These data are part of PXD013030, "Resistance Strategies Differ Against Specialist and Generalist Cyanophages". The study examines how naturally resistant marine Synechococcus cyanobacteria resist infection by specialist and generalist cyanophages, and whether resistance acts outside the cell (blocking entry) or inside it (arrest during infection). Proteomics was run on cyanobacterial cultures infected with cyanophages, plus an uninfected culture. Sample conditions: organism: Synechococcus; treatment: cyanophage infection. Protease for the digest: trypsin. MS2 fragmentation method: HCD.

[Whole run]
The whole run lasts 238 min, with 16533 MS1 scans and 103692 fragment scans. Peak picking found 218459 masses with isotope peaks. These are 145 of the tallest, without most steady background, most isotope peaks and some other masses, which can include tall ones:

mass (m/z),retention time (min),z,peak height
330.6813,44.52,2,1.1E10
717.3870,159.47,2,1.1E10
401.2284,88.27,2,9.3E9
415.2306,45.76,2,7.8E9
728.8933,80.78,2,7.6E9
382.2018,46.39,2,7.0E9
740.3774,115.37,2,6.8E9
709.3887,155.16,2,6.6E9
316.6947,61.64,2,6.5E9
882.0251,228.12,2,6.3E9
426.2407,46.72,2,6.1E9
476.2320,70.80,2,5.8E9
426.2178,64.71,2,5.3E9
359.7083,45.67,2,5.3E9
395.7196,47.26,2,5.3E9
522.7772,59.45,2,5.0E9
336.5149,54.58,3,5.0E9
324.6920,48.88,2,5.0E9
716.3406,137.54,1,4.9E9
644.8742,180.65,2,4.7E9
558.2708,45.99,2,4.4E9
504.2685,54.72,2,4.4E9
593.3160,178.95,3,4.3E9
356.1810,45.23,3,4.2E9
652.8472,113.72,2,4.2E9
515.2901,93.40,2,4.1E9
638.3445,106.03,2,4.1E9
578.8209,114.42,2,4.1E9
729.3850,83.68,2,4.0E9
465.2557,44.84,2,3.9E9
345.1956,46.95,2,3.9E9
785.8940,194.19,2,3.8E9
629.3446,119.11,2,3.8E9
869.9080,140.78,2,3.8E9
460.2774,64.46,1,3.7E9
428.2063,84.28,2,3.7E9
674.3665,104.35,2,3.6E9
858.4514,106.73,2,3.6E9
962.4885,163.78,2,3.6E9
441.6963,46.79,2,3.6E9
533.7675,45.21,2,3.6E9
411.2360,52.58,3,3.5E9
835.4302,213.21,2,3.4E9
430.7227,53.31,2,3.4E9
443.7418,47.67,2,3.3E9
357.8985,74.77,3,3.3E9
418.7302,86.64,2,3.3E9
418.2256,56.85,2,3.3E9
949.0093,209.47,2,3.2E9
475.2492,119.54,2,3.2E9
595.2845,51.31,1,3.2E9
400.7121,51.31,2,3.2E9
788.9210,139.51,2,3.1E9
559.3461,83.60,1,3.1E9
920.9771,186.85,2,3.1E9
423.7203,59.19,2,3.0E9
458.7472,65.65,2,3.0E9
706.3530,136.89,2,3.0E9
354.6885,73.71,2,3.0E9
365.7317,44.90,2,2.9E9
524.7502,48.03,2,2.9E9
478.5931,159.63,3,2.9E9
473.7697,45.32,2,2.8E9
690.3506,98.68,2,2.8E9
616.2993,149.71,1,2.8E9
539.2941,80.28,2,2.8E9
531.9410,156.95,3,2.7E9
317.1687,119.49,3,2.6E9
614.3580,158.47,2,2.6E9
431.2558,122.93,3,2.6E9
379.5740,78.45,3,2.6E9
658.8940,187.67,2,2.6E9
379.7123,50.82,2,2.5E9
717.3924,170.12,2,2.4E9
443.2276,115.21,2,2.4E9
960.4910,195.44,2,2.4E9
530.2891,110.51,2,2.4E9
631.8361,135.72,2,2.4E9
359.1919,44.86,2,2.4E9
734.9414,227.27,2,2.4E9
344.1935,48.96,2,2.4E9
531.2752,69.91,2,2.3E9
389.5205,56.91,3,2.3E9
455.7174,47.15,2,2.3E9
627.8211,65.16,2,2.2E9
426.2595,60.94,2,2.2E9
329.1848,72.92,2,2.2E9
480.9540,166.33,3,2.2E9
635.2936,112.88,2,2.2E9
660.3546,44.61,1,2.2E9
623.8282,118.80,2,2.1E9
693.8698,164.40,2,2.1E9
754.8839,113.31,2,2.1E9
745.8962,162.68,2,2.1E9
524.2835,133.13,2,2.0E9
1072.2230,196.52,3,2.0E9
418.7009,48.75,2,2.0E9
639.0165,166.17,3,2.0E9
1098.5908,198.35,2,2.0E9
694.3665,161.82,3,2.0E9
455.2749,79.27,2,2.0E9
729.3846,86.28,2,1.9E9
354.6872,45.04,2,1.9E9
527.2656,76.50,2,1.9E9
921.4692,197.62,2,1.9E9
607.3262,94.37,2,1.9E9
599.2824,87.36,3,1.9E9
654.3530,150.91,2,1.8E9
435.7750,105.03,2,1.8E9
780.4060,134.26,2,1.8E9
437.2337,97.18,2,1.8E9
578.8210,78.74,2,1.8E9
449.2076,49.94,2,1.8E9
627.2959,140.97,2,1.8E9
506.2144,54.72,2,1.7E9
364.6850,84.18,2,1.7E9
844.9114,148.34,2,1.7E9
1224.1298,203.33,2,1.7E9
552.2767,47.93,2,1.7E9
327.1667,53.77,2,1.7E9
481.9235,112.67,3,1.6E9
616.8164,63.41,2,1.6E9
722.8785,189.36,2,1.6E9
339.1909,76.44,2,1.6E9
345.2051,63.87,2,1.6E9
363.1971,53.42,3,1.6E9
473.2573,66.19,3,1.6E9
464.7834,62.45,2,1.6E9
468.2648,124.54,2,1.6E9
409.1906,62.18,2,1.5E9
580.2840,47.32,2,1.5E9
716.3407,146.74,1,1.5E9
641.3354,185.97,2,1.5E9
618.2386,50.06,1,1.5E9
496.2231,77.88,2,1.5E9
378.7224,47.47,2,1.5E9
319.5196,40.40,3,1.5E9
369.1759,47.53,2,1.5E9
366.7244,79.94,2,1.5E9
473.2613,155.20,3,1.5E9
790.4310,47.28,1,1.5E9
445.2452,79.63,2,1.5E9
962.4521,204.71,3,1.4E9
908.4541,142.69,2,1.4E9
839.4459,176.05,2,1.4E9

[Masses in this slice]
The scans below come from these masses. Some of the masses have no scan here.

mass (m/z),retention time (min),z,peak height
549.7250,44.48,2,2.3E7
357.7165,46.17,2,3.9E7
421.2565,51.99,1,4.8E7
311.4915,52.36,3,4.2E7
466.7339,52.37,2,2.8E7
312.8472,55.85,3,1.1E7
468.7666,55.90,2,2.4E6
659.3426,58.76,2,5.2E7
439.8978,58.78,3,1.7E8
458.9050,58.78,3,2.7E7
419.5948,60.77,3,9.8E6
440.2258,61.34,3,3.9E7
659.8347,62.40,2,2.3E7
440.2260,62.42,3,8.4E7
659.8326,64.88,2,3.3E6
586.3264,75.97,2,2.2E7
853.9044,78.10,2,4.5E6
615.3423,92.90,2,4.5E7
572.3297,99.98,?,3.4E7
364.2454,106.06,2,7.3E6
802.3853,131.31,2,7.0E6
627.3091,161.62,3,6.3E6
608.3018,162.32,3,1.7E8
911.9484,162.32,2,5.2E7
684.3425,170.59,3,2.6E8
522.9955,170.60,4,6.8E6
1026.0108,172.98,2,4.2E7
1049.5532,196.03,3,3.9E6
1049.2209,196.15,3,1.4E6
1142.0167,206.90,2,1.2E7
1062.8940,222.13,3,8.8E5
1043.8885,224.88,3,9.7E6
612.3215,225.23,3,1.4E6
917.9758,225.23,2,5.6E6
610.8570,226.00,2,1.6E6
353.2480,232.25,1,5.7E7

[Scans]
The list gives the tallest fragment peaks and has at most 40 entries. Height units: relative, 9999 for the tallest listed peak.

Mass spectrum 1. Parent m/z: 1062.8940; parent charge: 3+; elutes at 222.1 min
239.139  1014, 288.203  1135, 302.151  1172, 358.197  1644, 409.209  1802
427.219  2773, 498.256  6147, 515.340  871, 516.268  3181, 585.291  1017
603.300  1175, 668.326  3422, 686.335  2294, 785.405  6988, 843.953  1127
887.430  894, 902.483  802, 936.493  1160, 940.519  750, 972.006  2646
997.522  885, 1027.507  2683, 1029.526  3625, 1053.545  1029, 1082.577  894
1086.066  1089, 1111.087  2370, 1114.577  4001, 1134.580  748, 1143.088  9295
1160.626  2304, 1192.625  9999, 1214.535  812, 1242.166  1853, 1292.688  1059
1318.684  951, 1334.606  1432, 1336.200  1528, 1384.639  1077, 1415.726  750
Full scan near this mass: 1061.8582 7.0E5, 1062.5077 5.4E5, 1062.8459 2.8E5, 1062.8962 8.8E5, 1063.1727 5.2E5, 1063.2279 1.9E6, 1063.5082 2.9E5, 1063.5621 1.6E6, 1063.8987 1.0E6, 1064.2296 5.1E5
Interpretation: [Acetyl]-TLTSASTVVGGLDANAPQTISGAAALM[Oxidation]DALRR
Chance of being right: 0.90
Ion assignments:
515.340 → y4
1160.626 → y11
843.953 → y16²⁺
936.493 → y18²⁺
972.006 → y19²⁺
1029.526 → y20²⁺
1086.066 → y21²⁺
1114.577 → y22²⁺
1143.088 → y23²⁺
1192.625 → y24²⁺
1242.166 → y25²⁺
1292.688 → y26²⁺
1336.200 → y27²⁺
358.197 → b3
516.268 → b5
603.300 → b6
902.483 → b9
997.522 → y20-CH4SO²⁺
1082.577 → y22-CH4SO²⁺
1111.087 → y23-CH4SO²⁺
1134.580 → y23-NH3²⁺
239.139 → b2-H2O
427.219 → b4-H2O
498.256 → b5-H2O
585.291 → b6-H2O
686.335 → b7-H2O
785.405 → b8-H2O

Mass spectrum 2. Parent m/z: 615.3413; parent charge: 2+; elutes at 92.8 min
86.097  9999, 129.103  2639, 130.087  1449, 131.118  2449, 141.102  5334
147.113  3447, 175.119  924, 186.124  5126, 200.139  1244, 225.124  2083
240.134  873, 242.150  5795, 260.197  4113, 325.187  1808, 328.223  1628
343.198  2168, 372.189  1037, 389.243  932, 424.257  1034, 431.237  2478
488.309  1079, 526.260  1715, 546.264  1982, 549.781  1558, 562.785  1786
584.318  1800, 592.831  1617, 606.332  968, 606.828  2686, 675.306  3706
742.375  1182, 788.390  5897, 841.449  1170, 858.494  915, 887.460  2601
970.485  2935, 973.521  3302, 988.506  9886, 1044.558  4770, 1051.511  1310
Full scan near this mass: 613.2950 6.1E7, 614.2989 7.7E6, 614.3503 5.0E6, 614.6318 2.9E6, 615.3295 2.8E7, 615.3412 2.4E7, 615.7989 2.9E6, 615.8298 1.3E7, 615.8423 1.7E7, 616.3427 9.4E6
Interpretation: GLAGVENVTELK
Chance of being right: 0.40
Runners-up: other - 0.60
Ion assignments:
147.113 → y1
260.197 → y2
389.243 → y3
242.150 → b3
841.449 → b9
970.485 → b10
129.103 → y1-H2O
130.087 → y1-NH3
343.198 → y6-H2O²⁺
606.332 → parent-H2O²⁺
606.828 → parent-NH3²⁺
86.097 → L/I immonium
Apparently also in the isolation window: IQTVLEDGGAAR/2 at m/z 615.33, with y1 175.119, y5 431.237, y6 546.264, y7 675.306, y8 788.390, y9 887.460, y10 988.506

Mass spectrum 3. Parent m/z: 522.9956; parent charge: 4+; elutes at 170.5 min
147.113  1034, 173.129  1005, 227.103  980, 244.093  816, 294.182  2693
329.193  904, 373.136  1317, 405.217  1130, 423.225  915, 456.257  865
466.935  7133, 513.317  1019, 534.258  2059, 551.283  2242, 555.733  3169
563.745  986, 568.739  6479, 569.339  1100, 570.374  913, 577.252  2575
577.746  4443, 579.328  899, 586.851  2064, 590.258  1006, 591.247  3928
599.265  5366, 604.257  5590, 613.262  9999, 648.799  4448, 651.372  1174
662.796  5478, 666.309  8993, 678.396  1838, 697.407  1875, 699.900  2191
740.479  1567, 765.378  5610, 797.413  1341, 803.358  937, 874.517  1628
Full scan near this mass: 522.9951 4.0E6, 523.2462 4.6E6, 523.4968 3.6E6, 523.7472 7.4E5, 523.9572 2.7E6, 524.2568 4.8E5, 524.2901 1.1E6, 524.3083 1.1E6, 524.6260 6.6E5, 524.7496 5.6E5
Interpretation: VGQQAPDFTATAVVDQEFK and a calcium ion in place of two protons (+37.947 Da), position not fixed by the fragments
Chance of being right: 0.40
Runners-up: other - 0.60
Ion assignments:
147.113 → y1
294.182 → y2
423.225 → y3
551.283 → y4
666.309 → y5
765.378 → y6
803.358 → y14²⁺
405.217 → y3-H2O
534.258 → y4-NH3
373.136 → int(DQE)

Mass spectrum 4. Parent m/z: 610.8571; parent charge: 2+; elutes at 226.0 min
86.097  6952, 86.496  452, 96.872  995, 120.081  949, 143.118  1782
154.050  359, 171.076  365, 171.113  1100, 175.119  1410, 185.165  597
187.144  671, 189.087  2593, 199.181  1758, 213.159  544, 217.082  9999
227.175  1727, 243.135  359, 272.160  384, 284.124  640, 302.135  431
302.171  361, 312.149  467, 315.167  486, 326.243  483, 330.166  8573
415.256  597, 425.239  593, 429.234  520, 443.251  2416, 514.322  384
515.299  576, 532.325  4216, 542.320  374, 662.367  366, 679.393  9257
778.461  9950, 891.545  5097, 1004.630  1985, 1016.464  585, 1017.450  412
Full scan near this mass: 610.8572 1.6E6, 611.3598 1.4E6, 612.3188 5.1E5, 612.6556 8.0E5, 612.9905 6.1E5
Interpretation: SELLVFPLFR
Chance of being right: 0.99
Ion assignments:
175.119 → y1
532.325 → y4
679.393 → y5
778.461 → y6
891.545 → y7
1004.630 → y8
217.082 → b2
330.166 → b3
443.251 → b4
542.320 → b5
515.299 → y4-NH3
662.367 → y5-NH3
425.239 → b4-H2O
189.087 → a2
302.171 → a3
415.256 → a4
514.322 → a5
185.165 → int(LV-CO)
199.181 → int(LL-CO)
213.159 → int(LV)
227.175 → int(LL)
243.135 → int(EL)
326.243 → int(LLV)
86.097 → L/I immonium
120.081 → F immonium

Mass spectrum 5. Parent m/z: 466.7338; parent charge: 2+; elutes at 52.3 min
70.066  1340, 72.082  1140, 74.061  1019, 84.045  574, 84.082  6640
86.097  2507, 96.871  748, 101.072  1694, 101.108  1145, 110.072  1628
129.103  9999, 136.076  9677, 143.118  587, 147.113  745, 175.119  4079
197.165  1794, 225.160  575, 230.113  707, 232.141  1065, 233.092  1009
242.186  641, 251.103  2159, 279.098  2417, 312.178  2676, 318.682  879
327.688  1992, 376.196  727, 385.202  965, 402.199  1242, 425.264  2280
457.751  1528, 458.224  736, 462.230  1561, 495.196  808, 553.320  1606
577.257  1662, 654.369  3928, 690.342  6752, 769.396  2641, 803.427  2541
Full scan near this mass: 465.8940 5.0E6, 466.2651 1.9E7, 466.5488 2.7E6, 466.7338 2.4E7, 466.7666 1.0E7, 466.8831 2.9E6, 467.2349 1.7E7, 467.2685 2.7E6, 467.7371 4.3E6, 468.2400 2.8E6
Interpretation: YDTQIHR
Chance of being right: 0.99
Ion assignments:
175.119 → y1
312.178 → y2
425.264 → y3
553.320 → y4
654.369 → y5
327.688 → y5²⁺
769.396 → y6
385.202 → y6²⁺
279.098 → b2
318.682 → y5-H2O²⁺
376.196 → y6-H2O²⁺
251.103 → a2
458.224 → parent-NH3²⁺
230.113 → int(TQ)
74.061 → T immonium
84.045 → Q-NH3 immonium
86.097 → L/I immonium
101.072 → Q immonium
110.072 → H immonium
136.076 → Y immonium

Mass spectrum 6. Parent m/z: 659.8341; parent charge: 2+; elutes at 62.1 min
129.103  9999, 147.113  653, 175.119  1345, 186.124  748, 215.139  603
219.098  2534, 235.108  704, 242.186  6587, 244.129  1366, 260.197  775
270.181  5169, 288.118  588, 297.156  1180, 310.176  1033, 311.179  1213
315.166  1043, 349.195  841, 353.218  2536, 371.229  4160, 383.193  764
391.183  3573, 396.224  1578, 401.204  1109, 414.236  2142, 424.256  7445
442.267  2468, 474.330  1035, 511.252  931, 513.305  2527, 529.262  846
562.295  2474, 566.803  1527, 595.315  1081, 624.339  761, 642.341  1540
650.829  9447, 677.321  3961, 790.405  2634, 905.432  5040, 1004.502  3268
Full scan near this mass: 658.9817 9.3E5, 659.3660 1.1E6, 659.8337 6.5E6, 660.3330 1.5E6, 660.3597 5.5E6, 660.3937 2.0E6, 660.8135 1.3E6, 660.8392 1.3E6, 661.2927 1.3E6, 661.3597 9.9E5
Interpretation: EGKVDLN[Deamidated]NSSVR
Chance of being right: 0.98
Ion assignments:
175.119 → y1
562.295 → y5
677.321 → y6
790.405 → y7
905.432 → y8
1004.502 → y9
566.803 → y10²⁺
595.315 → y11²⁺
315.166 → b3
414.236 → b4
529.262 → b5
642.341 → b6
297.156 → b3-H2O
396.224 → b4-H2O
511.252 → b5-H2O
624.339 → b6-H2O
650.829 → parent-H2O²⁺
186.124 → int(GK)

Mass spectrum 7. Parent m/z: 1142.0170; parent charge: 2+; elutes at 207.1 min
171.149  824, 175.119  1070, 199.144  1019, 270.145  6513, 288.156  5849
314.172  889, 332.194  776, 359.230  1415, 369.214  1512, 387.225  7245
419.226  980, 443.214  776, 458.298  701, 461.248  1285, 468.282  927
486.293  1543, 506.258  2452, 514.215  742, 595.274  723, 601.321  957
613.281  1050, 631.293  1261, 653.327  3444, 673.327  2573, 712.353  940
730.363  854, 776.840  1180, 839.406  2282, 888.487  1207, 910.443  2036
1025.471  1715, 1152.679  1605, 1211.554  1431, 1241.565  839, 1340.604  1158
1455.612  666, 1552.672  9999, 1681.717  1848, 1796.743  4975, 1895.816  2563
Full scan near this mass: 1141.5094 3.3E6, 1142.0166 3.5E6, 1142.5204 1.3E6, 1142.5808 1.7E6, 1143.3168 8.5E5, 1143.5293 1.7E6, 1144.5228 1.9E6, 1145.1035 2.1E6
Interpretation: no reliable match

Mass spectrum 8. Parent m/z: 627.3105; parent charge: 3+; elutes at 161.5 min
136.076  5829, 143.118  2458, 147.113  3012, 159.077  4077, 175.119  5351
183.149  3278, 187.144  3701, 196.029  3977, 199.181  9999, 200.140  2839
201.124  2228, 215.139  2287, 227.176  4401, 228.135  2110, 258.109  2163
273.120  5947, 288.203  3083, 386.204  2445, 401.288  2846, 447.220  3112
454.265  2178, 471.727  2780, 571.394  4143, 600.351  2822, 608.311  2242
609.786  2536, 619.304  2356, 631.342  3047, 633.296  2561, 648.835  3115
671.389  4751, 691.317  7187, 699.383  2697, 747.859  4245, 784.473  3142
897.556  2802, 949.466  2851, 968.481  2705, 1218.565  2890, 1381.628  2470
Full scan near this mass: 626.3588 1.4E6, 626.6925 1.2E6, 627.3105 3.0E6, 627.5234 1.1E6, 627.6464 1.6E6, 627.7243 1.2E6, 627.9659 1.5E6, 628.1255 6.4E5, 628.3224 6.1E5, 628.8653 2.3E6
Interpretation: TGNLLYDEDLLH[Carbamidomethyl]YEK
Chance of being right: 0.60
Runners-up: TGNLLYDEDLLHYE[Carbamidomethyl]K - 0.10; other - 0.30
Ion assignments (best match):
147.113 → y1
633.296 → y4
1218.565 → y9
609.786 → y9²⁺
1381.628 → y10
691.317 → y10²⁺
747.859 → y11²⁺
159.077 → b2
273.120 → b3
386.204 → b4
136.076 → Y immonium

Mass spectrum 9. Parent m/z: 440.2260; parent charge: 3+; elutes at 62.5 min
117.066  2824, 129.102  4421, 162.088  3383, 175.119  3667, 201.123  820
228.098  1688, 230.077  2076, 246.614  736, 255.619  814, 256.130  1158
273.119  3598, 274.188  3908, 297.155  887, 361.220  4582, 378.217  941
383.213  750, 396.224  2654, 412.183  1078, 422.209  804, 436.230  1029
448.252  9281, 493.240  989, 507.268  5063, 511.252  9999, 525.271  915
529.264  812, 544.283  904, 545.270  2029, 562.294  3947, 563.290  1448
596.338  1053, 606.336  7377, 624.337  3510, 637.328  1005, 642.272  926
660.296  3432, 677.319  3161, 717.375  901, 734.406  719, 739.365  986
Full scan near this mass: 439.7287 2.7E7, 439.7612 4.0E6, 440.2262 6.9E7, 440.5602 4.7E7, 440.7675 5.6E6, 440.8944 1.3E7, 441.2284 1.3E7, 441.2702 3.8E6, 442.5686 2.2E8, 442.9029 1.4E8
Same neutral mass as scan 6, at another charge and at about the same time. Recurring here: that scan's b5, y1, y5 and y6.
Interpretation: EGKVDLN[Deamidated]NSSVR
Chance of being right: 0.99
Ion assignments:
175.119 → y1
274.188 → y2
361.220 → y3
448.252 → y4
562.294 → y5
677.319 → y6
529.264 → b5
544.283 → y5-H2O
545.270 → y5-NH3
660.296 → y6-NH3
297.155 → b3-H2O
396.224 → b4-H2O
511.252 → b5-H2O
256.130 → b5-H2O²⁺
624.337 → b6-H2O
739.365 → b7-H2O
230.077 → int(N[Deamidated]N)

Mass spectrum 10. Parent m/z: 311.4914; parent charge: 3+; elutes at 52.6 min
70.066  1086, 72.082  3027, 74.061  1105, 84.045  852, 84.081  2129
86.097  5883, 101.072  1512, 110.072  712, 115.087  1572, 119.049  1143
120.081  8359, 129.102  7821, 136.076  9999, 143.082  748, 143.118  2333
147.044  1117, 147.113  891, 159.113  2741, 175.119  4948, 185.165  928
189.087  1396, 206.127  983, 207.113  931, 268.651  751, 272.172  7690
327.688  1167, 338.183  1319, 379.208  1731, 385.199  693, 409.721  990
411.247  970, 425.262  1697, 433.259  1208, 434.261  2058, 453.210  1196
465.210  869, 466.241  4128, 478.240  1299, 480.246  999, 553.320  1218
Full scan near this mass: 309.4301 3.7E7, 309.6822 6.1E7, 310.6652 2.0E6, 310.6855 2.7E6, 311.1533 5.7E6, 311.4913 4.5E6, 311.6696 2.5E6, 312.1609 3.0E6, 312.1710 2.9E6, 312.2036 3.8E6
The same neutral mass as scan 5, in a different charge state and at about the same time. The peaks in common include that scan's y1, y3, y4, y5²⁺ and y6²⁺.
Interpretation: YDTQIHR
Chance of being right: 0.99
Ion assignments:
175.119 → y1
425.262 → y3
553.320 → y4
327.688 → y5²⁺
385.199 → y6²⁺
268.651 → y4-NH3²⁺
379.208 → int(QIH)
74.061 → T immonium
84.045 → Q-NH3 immonium
86.097 → L/I immonium
101.072 → Q immonium
110.072 → H immonium
136.076 → Y immonium

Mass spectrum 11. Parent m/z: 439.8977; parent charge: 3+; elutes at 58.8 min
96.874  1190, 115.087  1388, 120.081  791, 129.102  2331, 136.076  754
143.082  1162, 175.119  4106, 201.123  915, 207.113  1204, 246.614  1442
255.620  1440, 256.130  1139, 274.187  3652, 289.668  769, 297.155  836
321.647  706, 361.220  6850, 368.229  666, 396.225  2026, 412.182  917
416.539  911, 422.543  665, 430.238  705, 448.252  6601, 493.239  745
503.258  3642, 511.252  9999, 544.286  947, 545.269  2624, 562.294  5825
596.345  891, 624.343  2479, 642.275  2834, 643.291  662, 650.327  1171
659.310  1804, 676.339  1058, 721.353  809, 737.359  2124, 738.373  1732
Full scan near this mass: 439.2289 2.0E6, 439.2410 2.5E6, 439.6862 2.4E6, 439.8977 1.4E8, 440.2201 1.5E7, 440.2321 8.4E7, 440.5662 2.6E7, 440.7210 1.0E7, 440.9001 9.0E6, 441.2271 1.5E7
Relative to scan 6, the neutral mass is about 0.98 Da lighter. Recurring here: scan 6's y1 and y5. Shifted by that mass: scan 6's y6 to 676.339.
Interpretation: EGKVDLNNSSVR
Chance of being right: 0.99
Ion assignments:
175.119 → y1
274.187 → y2
361.220 → y3
448.252 → y4
562.294 → y5
676.339 → y6
430.238 → y4-H2O
544.286 → y5-H2O
545.269 → y5-NH3
659.310 → y6-NH3
297.155 → b3-H2O
396.225 → b4-H2O
511.252 → b5-H2O
256.130 → b5-H2O²⁺
738.373 → b7-H2O

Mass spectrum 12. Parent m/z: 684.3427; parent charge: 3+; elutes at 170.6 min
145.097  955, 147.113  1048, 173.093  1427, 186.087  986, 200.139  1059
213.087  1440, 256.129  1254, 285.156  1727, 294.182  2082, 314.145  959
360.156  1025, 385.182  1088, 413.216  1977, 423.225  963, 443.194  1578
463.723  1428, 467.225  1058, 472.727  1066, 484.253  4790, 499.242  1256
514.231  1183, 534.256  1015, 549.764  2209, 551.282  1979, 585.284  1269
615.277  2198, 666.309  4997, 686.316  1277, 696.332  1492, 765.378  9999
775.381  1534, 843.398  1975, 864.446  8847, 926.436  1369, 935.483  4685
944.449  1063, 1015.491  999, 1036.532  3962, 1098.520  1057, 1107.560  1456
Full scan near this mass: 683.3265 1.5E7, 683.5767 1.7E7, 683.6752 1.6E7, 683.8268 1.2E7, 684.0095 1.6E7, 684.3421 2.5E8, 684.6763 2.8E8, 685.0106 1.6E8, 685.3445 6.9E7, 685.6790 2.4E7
Interpretation: VGQQAPDFTATAVVDQEFK
Chance of being right: 0.99
Ion assignments:
147.113 → y1
294.182 → y2
423.225 → y3
551.282 → y4
666.309 → y5
765.378 → y6
864.446 → y7
935.483 → y8
1036.532 → y9
1107.560 → y10
285.156 → b3
413.216 → b4
484.253 → b5
696.332 → b7
843.398 → b8
944.449 → b9
1015.491 → b10
534.256 → y4-NH3
775.381 → y14-H2O²⁺
467.225 → b5-NH3
926.436 → b9-H2O
1098.520 → b11-H2O
145.097 → int(TA-CO)
173.093 → int(TA)
186.087 → int(GQ)
213.087 → int(PD)
314.145 → int(GQQ)
360.156 → int(PDF)
385.182 → int(GQQA)

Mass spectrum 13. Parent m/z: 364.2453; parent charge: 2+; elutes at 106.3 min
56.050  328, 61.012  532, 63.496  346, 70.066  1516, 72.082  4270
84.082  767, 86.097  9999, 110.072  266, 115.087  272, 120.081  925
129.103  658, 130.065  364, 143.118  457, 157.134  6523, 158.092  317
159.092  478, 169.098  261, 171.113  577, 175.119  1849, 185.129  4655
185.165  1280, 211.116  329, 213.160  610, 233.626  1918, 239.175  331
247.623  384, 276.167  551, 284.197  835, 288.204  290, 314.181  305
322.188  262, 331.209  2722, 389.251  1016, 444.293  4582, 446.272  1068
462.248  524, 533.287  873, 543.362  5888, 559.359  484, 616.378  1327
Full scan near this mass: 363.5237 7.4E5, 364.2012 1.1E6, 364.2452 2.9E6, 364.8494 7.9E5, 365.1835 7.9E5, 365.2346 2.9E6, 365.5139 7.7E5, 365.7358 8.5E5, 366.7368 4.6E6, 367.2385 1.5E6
Interpretation: ALVLGVR
Chance of being right: 0.85
Runners-up: other - 0.15
Ion assignments:
175.119 → y1
331.209 → y3
444.293 → y4
543.362 → y5
185.129 → b2
284.197 → b3
158.092 → y1-NH3
314.181 → y3-NH3
157.134 → a2
185.165 → int(LV-CO)
213.160 → int(LV)
72.082 → V immonium
86.097 → L/I immonium
Apparently also in the isolation window: LGLGLTR/2 at m/z 365.24, with b2 171.113, y2 276.167, y3 389.251, y4 446.272, y5 559.359, y6 616.378

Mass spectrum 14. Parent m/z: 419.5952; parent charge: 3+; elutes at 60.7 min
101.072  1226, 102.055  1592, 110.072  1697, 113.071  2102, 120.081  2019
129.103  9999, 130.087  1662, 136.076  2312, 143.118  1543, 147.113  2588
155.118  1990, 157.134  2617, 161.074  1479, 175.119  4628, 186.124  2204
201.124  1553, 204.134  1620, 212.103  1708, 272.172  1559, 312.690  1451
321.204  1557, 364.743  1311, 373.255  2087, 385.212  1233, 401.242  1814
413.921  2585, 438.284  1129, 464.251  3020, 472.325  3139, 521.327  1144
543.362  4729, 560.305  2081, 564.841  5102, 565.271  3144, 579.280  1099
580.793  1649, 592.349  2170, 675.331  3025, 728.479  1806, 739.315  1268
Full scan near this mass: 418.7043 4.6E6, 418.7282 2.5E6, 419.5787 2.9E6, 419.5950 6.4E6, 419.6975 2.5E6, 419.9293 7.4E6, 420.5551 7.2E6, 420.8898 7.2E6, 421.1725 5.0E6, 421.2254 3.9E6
Interpretation: KSDVVK[Carbamidomethyl]AVVVR
Chance of being right: 0.90
Ion assignments:
175.119 → y1
373.255 → y3
472.325 → y4
543.362 → y5
728.479 → y6
364.743 → y6²⁺
521.327 → y9²⁺
564.841 → y10²⁺
413.921 → parent-NH3³⁺

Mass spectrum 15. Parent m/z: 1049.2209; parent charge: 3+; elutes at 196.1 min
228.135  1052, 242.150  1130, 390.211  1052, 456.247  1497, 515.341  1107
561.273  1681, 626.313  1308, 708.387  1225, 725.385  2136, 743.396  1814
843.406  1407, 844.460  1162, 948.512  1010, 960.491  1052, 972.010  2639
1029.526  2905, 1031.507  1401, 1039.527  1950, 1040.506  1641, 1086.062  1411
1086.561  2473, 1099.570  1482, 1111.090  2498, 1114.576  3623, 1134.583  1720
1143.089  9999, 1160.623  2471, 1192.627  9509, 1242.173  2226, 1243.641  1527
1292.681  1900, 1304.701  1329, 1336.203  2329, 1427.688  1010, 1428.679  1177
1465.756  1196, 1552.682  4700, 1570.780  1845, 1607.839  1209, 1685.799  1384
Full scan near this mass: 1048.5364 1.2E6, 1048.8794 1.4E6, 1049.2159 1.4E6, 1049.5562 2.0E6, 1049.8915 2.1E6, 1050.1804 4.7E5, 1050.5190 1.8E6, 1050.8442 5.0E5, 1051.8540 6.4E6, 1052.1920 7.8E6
Interpretation: TLTSASTVVGGLDANAPQTISGAAALM[Oxidation]DALRR with an M+1 precursor
Chance of being right: 0.90
Ion assignments:
515.341 → y4
1160.623 → y11
972.010 → y19²⁺
1029.526 → y20²⁺
1086.062 → y21²⁺
1114.576 → y22²⁺
1143.089 → y23²⁺
1192.627 → y24²⁺
1292.681 → y26²⁺
1336.203 → y27²⁺
1465.756 → y30²⁺
1111.090 → y23-CH4SO²⁺
1134.583 → y23-NH3²⁺
456.247 → b5-H2O
743.396 → b8-H2O
228.135 → int(GGL)
1086.561 → y21²⁺ isotope

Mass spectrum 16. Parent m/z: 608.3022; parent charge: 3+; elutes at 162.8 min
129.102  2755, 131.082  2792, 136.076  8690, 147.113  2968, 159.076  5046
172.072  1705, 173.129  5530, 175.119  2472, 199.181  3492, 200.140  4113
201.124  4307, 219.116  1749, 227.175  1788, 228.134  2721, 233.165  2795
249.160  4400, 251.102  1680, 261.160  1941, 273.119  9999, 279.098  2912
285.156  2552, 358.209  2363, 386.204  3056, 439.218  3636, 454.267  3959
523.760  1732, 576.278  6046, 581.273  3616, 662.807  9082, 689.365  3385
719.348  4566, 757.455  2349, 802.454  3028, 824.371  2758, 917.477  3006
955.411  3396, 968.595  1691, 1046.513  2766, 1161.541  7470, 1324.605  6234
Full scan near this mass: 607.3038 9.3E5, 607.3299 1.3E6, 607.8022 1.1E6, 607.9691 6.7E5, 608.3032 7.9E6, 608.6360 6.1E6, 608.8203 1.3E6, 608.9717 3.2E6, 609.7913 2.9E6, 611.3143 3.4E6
Interpretation: TGNLLYDEDLLHYEK
Chance of being right: 0.99
Ion assignments:
147.113 → y1
439.218 → y3
576.278 → y4
689.365 → y5
917.477 → y7
1046.513 → y8
523.760 → y8²⁺
1161.541 → y9
581.273 → y9²⁺
1324.605 → y10
662.807 → y10²⁺
719.348 → y11²⁺
159.076 → b2
273.119 → b3
386.204 → b4
129.102 → y1-H2O
131.082 → a2
358.209 → a4
172.072 → int(GN)
199.181 → int(LL-CO)
200.140 → int(NL-CO)
227.175 → int(LL)
228.134 → int(NL)
251.102 → int(YD-CO)
279.098 → int(YD)
285.156 → int(GNL)
136.076 → Y immonium

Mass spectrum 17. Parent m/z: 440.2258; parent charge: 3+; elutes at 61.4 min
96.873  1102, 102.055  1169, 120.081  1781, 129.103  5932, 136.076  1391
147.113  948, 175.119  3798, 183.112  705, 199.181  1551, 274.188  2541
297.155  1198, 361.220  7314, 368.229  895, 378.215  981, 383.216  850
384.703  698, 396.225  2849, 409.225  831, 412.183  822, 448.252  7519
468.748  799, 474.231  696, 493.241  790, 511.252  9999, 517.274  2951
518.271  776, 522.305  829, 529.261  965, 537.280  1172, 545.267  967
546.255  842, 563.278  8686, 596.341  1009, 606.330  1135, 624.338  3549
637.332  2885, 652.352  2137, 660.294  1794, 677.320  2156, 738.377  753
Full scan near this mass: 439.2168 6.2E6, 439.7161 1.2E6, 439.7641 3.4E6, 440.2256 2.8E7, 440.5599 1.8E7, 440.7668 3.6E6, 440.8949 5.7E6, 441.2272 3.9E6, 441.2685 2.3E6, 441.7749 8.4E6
Same precursor as scan 9. A modification may sit on another residue here, which would move the fragments between the two sites. Recurring here: that scan's b5, y1, y2, y3, y4 and y6.
Interpretation: EGKVDLNN[Deamidated]SSVR
Chance of being right: 0.99
Ion assignments:
175.119 → y1
274.188 → y2
361.220 → y3
448.252 → y4
563.278 → y5
677.320 → y6
529.261 → b5
545.267 → y5-H2O
546.255 → y5-NH3
660.294 → y6-NH3
297.155 → b3-H2O
396.225 → b4-H2O
511.252 → b5-H2O
624.338 → b6-H2O
738.377 → b7-H2O
102.055 → a1

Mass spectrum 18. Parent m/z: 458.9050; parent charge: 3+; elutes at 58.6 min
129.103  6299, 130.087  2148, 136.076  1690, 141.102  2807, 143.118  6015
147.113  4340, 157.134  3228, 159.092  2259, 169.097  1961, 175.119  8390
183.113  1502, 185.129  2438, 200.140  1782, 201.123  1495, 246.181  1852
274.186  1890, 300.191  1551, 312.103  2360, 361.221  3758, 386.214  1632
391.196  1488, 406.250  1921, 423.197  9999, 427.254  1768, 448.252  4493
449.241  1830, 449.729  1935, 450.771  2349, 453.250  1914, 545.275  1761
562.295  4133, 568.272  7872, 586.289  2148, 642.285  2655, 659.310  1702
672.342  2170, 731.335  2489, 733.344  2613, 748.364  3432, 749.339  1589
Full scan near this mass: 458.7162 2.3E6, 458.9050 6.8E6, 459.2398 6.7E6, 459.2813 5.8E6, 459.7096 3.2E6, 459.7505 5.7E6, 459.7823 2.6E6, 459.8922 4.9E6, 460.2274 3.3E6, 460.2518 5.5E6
Compared with scan 11, this peptide measures about 57.02 Da heavier. Shared peaks include that scan's y1, y2, y3, y4 and y5.
Interpretation: [Carbamidomethyl]-EGKVDLNNSSVR
Chance of being right: 0.50
Runners-up: EGK[Carbamidomethyl]VDLNNSSVR - 0.15; other - 0.35
Ion assignments (best match):
175.119 → y1
274.186 → y2
361.221 → y3
448.252 → y4
562.295 → y5
586.289 → b5
659.310 → y6-NH3
386.214 → y7-H2O²⁺
453.250 → b4-H2O
568.272 → b5-H2O

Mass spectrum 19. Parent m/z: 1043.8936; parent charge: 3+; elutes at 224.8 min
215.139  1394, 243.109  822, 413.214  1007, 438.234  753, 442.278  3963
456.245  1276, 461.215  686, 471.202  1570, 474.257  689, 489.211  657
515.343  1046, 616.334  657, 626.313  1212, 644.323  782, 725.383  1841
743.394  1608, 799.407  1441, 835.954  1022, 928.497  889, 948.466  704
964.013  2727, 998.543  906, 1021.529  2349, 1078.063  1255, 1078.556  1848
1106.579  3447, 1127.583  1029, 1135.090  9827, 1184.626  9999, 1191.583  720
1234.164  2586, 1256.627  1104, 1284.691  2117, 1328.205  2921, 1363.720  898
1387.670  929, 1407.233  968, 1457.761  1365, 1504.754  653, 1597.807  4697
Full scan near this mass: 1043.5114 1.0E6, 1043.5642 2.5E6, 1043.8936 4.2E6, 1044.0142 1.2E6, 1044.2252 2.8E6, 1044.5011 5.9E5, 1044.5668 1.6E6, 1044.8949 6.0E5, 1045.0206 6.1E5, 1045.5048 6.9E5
Interpretation: TLTSASTVVGGLDANAPQTISGAAALMDALRR with an M+1 precursor
Chance of being right: 0.90
Ion assignments:
515.343 → y4
616.334 → y12²⁺
835.954 → y16²⁺
928.497 → y18²⁺
964.013 → y19²⁺
1021.529 → y20²⁺
1078.063 → y21²⁺
1106.579 → y22²⁺
1135.090 → y23²⁺
1184.626 → y24²⁺
1234.164 → y25²⁺
1284.691 → y26²⁺
1328.205 → y27²⁺
1363.720 → y28²⁺
1407.233 → y29²⁺
1457.761 → y30²⁺
215.139 → b2
474.257 → b5
456.245 → b5-H2O
644.323 → b7-H2O
743.394 → b8-H2O
1078.556 → y21²⁺ isotope

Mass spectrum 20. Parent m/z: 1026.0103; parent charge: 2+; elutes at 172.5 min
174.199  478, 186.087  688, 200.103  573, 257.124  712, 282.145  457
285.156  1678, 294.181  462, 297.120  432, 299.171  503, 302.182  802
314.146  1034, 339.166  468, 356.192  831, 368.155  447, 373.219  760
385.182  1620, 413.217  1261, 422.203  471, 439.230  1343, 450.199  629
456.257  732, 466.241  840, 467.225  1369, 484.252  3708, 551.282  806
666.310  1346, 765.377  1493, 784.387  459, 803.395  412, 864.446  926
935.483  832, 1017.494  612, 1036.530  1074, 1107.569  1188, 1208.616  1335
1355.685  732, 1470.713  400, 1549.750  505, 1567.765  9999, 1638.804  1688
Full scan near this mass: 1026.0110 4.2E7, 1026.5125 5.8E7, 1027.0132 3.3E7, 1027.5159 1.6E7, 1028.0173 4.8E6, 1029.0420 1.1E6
Same neutral mass as scan 12, in a different charge state, but 2 min later. Shared peaks include that scan's y2, y4, y5, y6, y7, y8, y9 and y10.
Interpretation: VGQQAPDFTATAVVDQEFK
Chance of being right: 0.99
Ion assignments:
294.181 → y2
551.282 → y4
666.310 → y5
765.377 → y6
864.446 → y7
935.483 → y8
1036.530 → y9
1107.569 → y10
1208.616 → y11
1355.685 → y12
1470.713 → y13
1567.765 → y14
784.387 → y14²⁺
1638.804 → y15
285.156 → b3
413.217 → b4
484.252 → b5
1549.750 → y14-H2O
466.241 → b5-H2O
467.225 → b5-NH3
456.257 → a5
1017.494 → parent-NH3²⁺
186.087 → int(GQ)
200.103 → int(QA)
257.124 → int(QQ)
314.146 → int(GQQ)
385.182 → int(GQQA)

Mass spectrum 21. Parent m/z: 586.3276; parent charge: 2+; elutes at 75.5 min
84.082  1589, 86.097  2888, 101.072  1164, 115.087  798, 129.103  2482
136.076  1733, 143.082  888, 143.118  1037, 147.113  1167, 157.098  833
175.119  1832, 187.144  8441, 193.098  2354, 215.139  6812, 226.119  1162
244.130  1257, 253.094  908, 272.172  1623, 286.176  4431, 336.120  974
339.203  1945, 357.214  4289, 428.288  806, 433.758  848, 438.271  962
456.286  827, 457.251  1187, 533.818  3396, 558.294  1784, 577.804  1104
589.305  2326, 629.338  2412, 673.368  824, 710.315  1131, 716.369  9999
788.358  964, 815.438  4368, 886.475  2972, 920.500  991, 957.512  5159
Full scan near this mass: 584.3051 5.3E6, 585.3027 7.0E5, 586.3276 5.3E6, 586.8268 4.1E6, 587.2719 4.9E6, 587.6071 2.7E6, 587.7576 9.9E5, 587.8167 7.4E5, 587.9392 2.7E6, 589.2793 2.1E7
Interpretation: TLAAVSATGQPR
Chance of being right: 0.99
Ion assignments:
175.119 → y1
272.172 → y2
457.251 → y4
629.338 → y6
716.369 → y7
815.438 → y8
886.475 → y9
957.512 → y10
215.139 → b2
286.176 → b3
357.214 → b4
456.286 → b5
339.203 → b4-H2O
438.271 → b5-H2O
187.144 → a2
428.288 → a5
115.087 → int(AA-CO)
143.082 → int(AA)
226.119 → int(QP)
86.097 → L/I immonium
101.072 → Q immonium

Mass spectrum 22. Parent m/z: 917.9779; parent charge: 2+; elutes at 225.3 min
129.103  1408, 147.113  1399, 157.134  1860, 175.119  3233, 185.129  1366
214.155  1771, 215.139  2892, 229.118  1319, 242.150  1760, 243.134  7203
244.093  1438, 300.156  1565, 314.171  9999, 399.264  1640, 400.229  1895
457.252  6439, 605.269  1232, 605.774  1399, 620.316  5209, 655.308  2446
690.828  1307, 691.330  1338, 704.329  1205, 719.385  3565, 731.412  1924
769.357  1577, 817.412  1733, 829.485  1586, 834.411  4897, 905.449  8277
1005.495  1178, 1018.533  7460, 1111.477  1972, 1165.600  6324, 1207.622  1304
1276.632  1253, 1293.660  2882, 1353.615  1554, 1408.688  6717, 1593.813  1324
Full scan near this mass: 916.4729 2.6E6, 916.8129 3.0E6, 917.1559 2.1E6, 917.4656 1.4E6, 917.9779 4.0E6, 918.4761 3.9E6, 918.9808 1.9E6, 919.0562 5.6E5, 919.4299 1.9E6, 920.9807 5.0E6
Interpretation: LEAIDQFLADVYGPQR
Chance of being right: 0.90
Ion assignments:
175.119 → y1
400.229 → y3
457.252 → y4
620.316 → y5
719.385 → y6
834.411 → y7
905.449 → y8
1018.533 → y9
1165.600 → y10
1293.660 → y11
1408.688 → y12
243.134 → b2
314.171 → b3
817.412 → b7
1276.632 → y11-NH3
215.139 → a2
157.134 → int(AI-CO)
185.129 → int(AI)
229.118 → int(ID)
244.093 → int(DQ)
300.156 → int(AID)

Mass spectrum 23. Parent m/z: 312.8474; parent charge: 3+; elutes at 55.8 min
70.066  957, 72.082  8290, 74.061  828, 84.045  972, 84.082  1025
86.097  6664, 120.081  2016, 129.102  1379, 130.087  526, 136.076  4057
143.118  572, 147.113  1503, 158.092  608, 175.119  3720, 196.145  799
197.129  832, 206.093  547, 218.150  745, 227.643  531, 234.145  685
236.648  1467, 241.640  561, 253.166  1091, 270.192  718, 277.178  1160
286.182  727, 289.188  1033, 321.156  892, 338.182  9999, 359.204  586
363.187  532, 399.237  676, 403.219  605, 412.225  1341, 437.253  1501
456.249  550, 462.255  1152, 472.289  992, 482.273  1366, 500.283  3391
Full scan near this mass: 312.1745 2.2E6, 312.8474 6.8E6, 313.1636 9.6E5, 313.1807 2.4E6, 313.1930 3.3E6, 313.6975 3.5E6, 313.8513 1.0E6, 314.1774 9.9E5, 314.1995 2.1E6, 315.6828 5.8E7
Interpretation: LRETVYR
Chance of being right: 0.99
Ion assignments:
175.119 → y1
338.182 → y2
437.253 → y3
412.225 → y6²⁺
270.192 → b2
399.237 → b3
500.283 → b4
158.092 → y1-NH3
321.156 → y2-NH3
403.219 → y6-H2O²⁺
253.166 → b2-NH3
482.273 → b4-H2O
241.640 → b4-H2O²⁺
472.289 → a4
72.082 → V immonium
74.061 → T immonium
84.045 → E-H2O immonium
86.097 → L/I immonium
136.076 → Y immonium

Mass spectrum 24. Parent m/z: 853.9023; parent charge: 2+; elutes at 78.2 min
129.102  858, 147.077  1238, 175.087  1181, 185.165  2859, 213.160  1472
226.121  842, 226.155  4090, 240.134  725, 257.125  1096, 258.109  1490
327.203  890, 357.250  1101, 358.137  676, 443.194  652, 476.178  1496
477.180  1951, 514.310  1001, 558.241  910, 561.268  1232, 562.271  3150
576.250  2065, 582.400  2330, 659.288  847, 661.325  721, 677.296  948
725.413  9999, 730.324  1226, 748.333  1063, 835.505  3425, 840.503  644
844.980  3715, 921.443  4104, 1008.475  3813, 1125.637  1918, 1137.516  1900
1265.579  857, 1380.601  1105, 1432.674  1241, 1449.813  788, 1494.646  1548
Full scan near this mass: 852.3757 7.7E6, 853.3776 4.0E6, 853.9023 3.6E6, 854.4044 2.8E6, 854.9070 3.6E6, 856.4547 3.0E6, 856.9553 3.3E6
Interpretation: VINDQESPYRTEQQ
Chance of being right: 0.99
Ion assignments:
147.077 → y1
661.325 → y5
921.443 → y7
1008.475 → y8
1137.516 → y9
1265.579 → y10
1380.601 → y11
1494.646 → y12
213.160 → b2
327.203 → b3
1432.674 → b12
257.125 → y2-H2O
258.109 → y2-NH3
185.165 → a2
358.137 → int(NDQ)
Apparently also in the isolation window: EKPQVGEVVQVGPGKR/2 at m/z 853.98, with y5 514.310, y8 840.503, y11 1125.637, y14 1449.813

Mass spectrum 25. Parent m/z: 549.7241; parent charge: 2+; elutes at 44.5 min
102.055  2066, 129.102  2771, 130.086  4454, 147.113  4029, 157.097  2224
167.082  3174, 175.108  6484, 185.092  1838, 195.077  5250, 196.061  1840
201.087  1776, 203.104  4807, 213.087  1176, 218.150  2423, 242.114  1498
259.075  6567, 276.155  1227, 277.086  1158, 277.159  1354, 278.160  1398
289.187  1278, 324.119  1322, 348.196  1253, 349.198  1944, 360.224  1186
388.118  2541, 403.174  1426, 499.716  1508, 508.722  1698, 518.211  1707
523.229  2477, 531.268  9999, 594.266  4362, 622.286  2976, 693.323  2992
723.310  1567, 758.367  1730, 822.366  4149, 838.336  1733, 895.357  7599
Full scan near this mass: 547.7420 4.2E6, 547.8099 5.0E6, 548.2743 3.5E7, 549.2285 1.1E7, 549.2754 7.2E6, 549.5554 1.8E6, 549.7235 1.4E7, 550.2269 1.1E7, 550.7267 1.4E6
Interpretation: EM[Oxidation]EADM[Oxidation]AAAK
Chance of being right: 0.90
Ion assignments:
147.113 → y1
218.150 → y2
289.187 → y3
360.224 → y4
622.286 → y6
693.323 → y7
822.366 → y8
277.086 → b2
129.102 → y1-H2O
130.086 → y1-NH3
758.367 → y8-CH4SO
403.174 → y8-NH3²⁺
213.087 → b2-CH4SO
259.075 → b2-H2O
388.118 → b3-H2O
102.055 → a1

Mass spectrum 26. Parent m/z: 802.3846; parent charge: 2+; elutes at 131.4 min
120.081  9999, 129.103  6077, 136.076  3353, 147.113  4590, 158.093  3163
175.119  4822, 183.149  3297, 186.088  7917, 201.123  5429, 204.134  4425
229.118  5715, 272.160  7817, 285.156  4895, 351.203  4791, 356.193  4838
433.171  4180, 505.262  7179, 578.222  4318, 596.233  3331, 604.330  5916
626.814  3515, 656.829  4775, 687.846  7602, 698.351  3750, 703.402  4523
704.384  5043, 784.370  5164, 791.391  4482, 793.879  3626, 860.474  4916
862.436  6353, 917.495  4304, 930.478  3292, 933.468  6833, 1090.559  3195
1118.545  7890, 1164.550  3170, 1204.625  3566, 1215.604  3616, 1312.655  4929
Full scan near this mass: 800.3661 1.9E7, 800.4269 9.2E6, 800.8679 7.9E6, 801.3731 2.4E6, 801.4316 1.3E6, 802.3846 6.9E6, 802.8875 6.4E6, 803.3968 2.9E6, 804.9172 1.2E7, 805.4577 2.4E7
Interpretation: LDEQGQAATEDWIK
Chance of being right: 0.90
Ion assignments:
147.113 → y1
791.391 → y6
862.436 → y7
933.468 → y8
1118.545 → y10
229.118 → b2
129.103 → y1-H2O
201.123 → a2

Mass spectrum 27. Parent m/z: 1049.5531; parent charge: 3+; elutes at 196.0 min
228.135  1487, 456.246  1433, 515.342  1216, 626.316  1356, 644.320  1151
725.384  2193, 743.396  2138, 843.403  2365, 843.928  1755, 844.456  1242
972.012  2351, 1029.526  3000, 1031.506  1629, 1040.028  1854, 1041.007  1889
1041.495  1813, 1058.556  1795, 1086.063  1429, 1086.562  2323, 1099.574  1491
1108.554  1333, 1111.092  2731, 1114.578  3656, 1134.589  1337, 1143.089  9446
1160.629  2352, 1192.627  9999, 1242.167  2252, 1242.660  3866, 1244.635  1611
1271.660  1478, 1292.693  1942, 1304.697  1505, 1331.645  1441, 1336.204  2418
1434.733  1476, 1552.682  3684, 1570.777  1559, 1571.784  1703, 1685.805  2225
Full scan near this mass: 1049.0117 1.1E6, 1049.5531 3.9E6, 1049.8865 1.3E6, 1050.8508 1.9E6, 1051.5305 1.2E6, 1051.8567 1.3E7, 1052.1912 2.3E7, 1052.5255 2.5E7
Interpretation: TLTSASTVVGGLDANAPQTISGAAALM[Oxidation]DALRR with an M+2 precursor
Chance of being right: 0.90
Ion assignments:
515.342 → y4
1160.629 → y11
972.012 → y19²⁺
1029.526 → y20²⁺
1086.063 → y21²⁺
1114.578 → y22²⁺
1143.089 → y23²⁺
1192.627 → y24²⁺
1242.167 → y25²⁺
1292.693 → y26²⁺
1336.204 → y27²⁺
1086.562 → y10-NH3
1111.092 → y23-CH4SO²⁺
1134.589 → y23-NH3²⁺
456.246 → b5-H2O
644.320 → b7-H2O
743.396 → b8-H2O
228.135 → int(GGL)
1242.660 → y25²⁺ isotope

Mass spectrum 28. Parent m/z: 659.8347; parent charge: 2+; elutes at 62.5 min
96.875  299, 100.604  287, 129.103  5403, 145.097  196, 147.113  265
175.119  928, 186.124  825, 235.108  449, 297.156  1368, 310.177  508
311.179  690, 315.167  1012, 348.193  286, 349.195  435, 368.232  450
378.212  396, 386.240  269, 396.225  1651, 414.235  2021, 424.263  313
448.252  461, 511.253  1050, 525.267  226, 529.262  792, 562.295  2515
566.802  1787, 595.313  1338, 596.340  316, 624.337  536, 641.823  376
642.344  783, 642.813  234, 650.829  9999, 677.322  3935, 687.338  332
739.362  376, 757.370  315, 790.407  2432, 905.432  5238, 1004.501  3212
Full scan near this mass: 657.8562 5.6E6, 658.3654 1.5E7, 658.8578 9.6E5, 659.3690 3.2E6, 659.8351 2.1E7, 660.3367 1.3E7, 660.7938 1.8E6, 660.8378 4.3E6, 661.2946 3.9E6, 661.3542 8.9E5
The same neutral mass as scan 17, in a different charge state. A modification may sit on another residue here, which would move the fragments between the two sites. The peaks in common include that scan's b5, y1, y4 and y6.
Interpretation: EGKVDLN[Deamidated]NSSVR
Chance of being right: 0.99
Ion assignments:
175.119 → y1
448.252 → y4
562.295 → y5
677.322 → y6
790.407 → y7
905.432 → y8
1004.501 → y9
566.802 → y10²⁺
595.313 → y11²⁺
315.167 → b3
414.235 → b4
529.262 → b5
642.344 → b6
757.370 → b7
297.156 → b3-H2O
396.225 → b4-H2O
511.253 → b5-H2O
624.337 → b6-H2O
739.362 → b7-H2O
386.240 → a4
650.829 → parent-H2O²⁺
186.124 → int(GK)

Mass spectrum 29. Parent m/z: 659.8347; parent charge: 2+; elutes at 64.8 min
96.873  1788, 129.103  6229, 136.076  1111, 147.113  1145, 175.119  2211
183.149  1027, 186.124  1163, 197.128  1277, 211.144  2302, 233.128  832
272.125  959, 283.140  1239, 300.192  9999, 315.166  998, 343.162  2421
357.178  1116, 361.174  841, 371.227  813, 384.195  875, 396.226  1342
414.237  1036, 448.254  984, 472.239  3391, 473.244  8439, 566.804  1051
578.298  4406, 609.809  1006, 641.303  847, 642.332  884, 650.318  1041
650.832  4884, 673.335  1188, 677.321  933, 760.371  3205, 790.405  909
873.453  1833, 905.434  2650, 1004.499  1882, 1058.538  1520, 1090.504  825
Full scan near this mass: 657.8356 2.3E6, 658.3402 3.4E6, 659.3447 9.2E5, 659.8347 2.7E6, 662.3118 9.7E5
The same precursor as scan 28, but 2 min later. A modification may sit on another residue here, which would move the fragments between the two sites. The peaks in common include that scan's b4, y1, y4, y6, y7, y8, y9 and y10²⁺.
Interpretation: EGKVDLNN[Deamidated]SSVR
Chance of being right: 0.70
Runners-up: EGKVDLN[Deamidated]NSSVR - 0.30
Ion assignments (best match):
175.119 → y1
448.254 → y4
677.321 → y6
790.405 → y7
905.434 → y8
1004.499 → y9
566.804 → y10²⁺
315.166 → b3
414.237 → b4
396.226 → b4-H2O
650.832 → parent-H2O²⁺
343.162 → int(DLN)

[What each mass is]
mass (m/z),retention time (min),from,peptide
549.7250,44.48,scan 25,EM[Oxidation]EADM[Oxidation]AAAK
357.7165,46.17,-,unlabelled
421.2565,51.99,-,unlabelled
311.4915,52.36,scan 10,YDTQIHR
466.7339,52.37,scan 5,YDTQIHR
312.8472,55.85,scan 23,LRETVYR
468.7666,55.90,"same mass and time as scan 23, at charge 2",LRETVYR
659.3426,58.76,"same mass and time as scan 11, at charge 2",EGKVDLNNSSVR
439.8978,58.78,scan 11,EGKVDLNNSSVR
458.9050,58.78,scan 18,[Carbamidomethyl]-EGKVDLNNSSVR (uncertain)
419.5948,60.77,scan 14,KSDVVK[Carbamidomethyl]AVVVR
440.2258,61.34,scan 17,EGKVDLNN[Deamidated]SSVR
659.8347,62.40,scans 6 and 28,EGKVDLN[Deamidated]NSSVR
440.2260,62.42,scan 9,EGKVDLN[Deamidated]NSSVR
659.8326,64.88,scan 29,EGKVDLNN[Deamidated]SSVR (site uncertain)
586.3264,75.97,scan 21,TLAAVSATGQPR
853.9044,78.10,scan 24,VINDQESPYRTEQQ
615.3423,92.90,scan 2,GLAGVENVTELK (only a guess)
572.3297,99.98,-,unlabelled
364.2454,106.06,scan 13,ALVLGVR
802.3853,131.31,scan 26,LDEQGQAATEDWIK
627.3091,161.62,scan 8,TGNLLYDEDLLH[Carbamidomethyl]YEK (uncertain)
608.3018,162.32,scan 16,TGNLLYDEDLLHYEK
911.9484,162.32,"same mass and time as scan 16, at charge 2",TGNLLYDEDLLHYEK
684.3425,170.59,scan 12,VGQQAPDFTATAVVDQEFK
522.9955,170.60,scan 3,"VGQQAPDFTATAVVDQEFK, carrying a calcium ion in place of two protons (+37.947 Da) at an undetermined site (only a guess)"
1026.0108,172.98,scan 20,VGQQAPDFTATAVVDQEFK
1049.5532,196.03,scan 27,TLTSASTVVGGLDANAPQTISGAAALM[Oxidation]DALRR with an M+2 precursor
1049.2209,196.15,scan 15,TLTSASTVVGGLDANAPQTISGAAALM[Oxidation]DALRR with an M+1 precursor
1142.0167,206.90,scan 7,unlabelled
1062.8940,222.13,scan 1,[Acetyl]-TLTSASTVVGGLDANAPQTISGAAALM[Oxidation]DALRR
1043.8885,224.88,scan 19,TLTSASTVVGGLDANAPQTISGAAALMDALRR with an M+1 precursor
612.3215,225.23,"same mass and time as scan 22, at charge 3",LEAIDQFLADVYGPQR
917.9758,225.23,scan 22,LEAIDQFLADVYGPQR
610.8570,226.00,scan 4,SELLVFPLFR
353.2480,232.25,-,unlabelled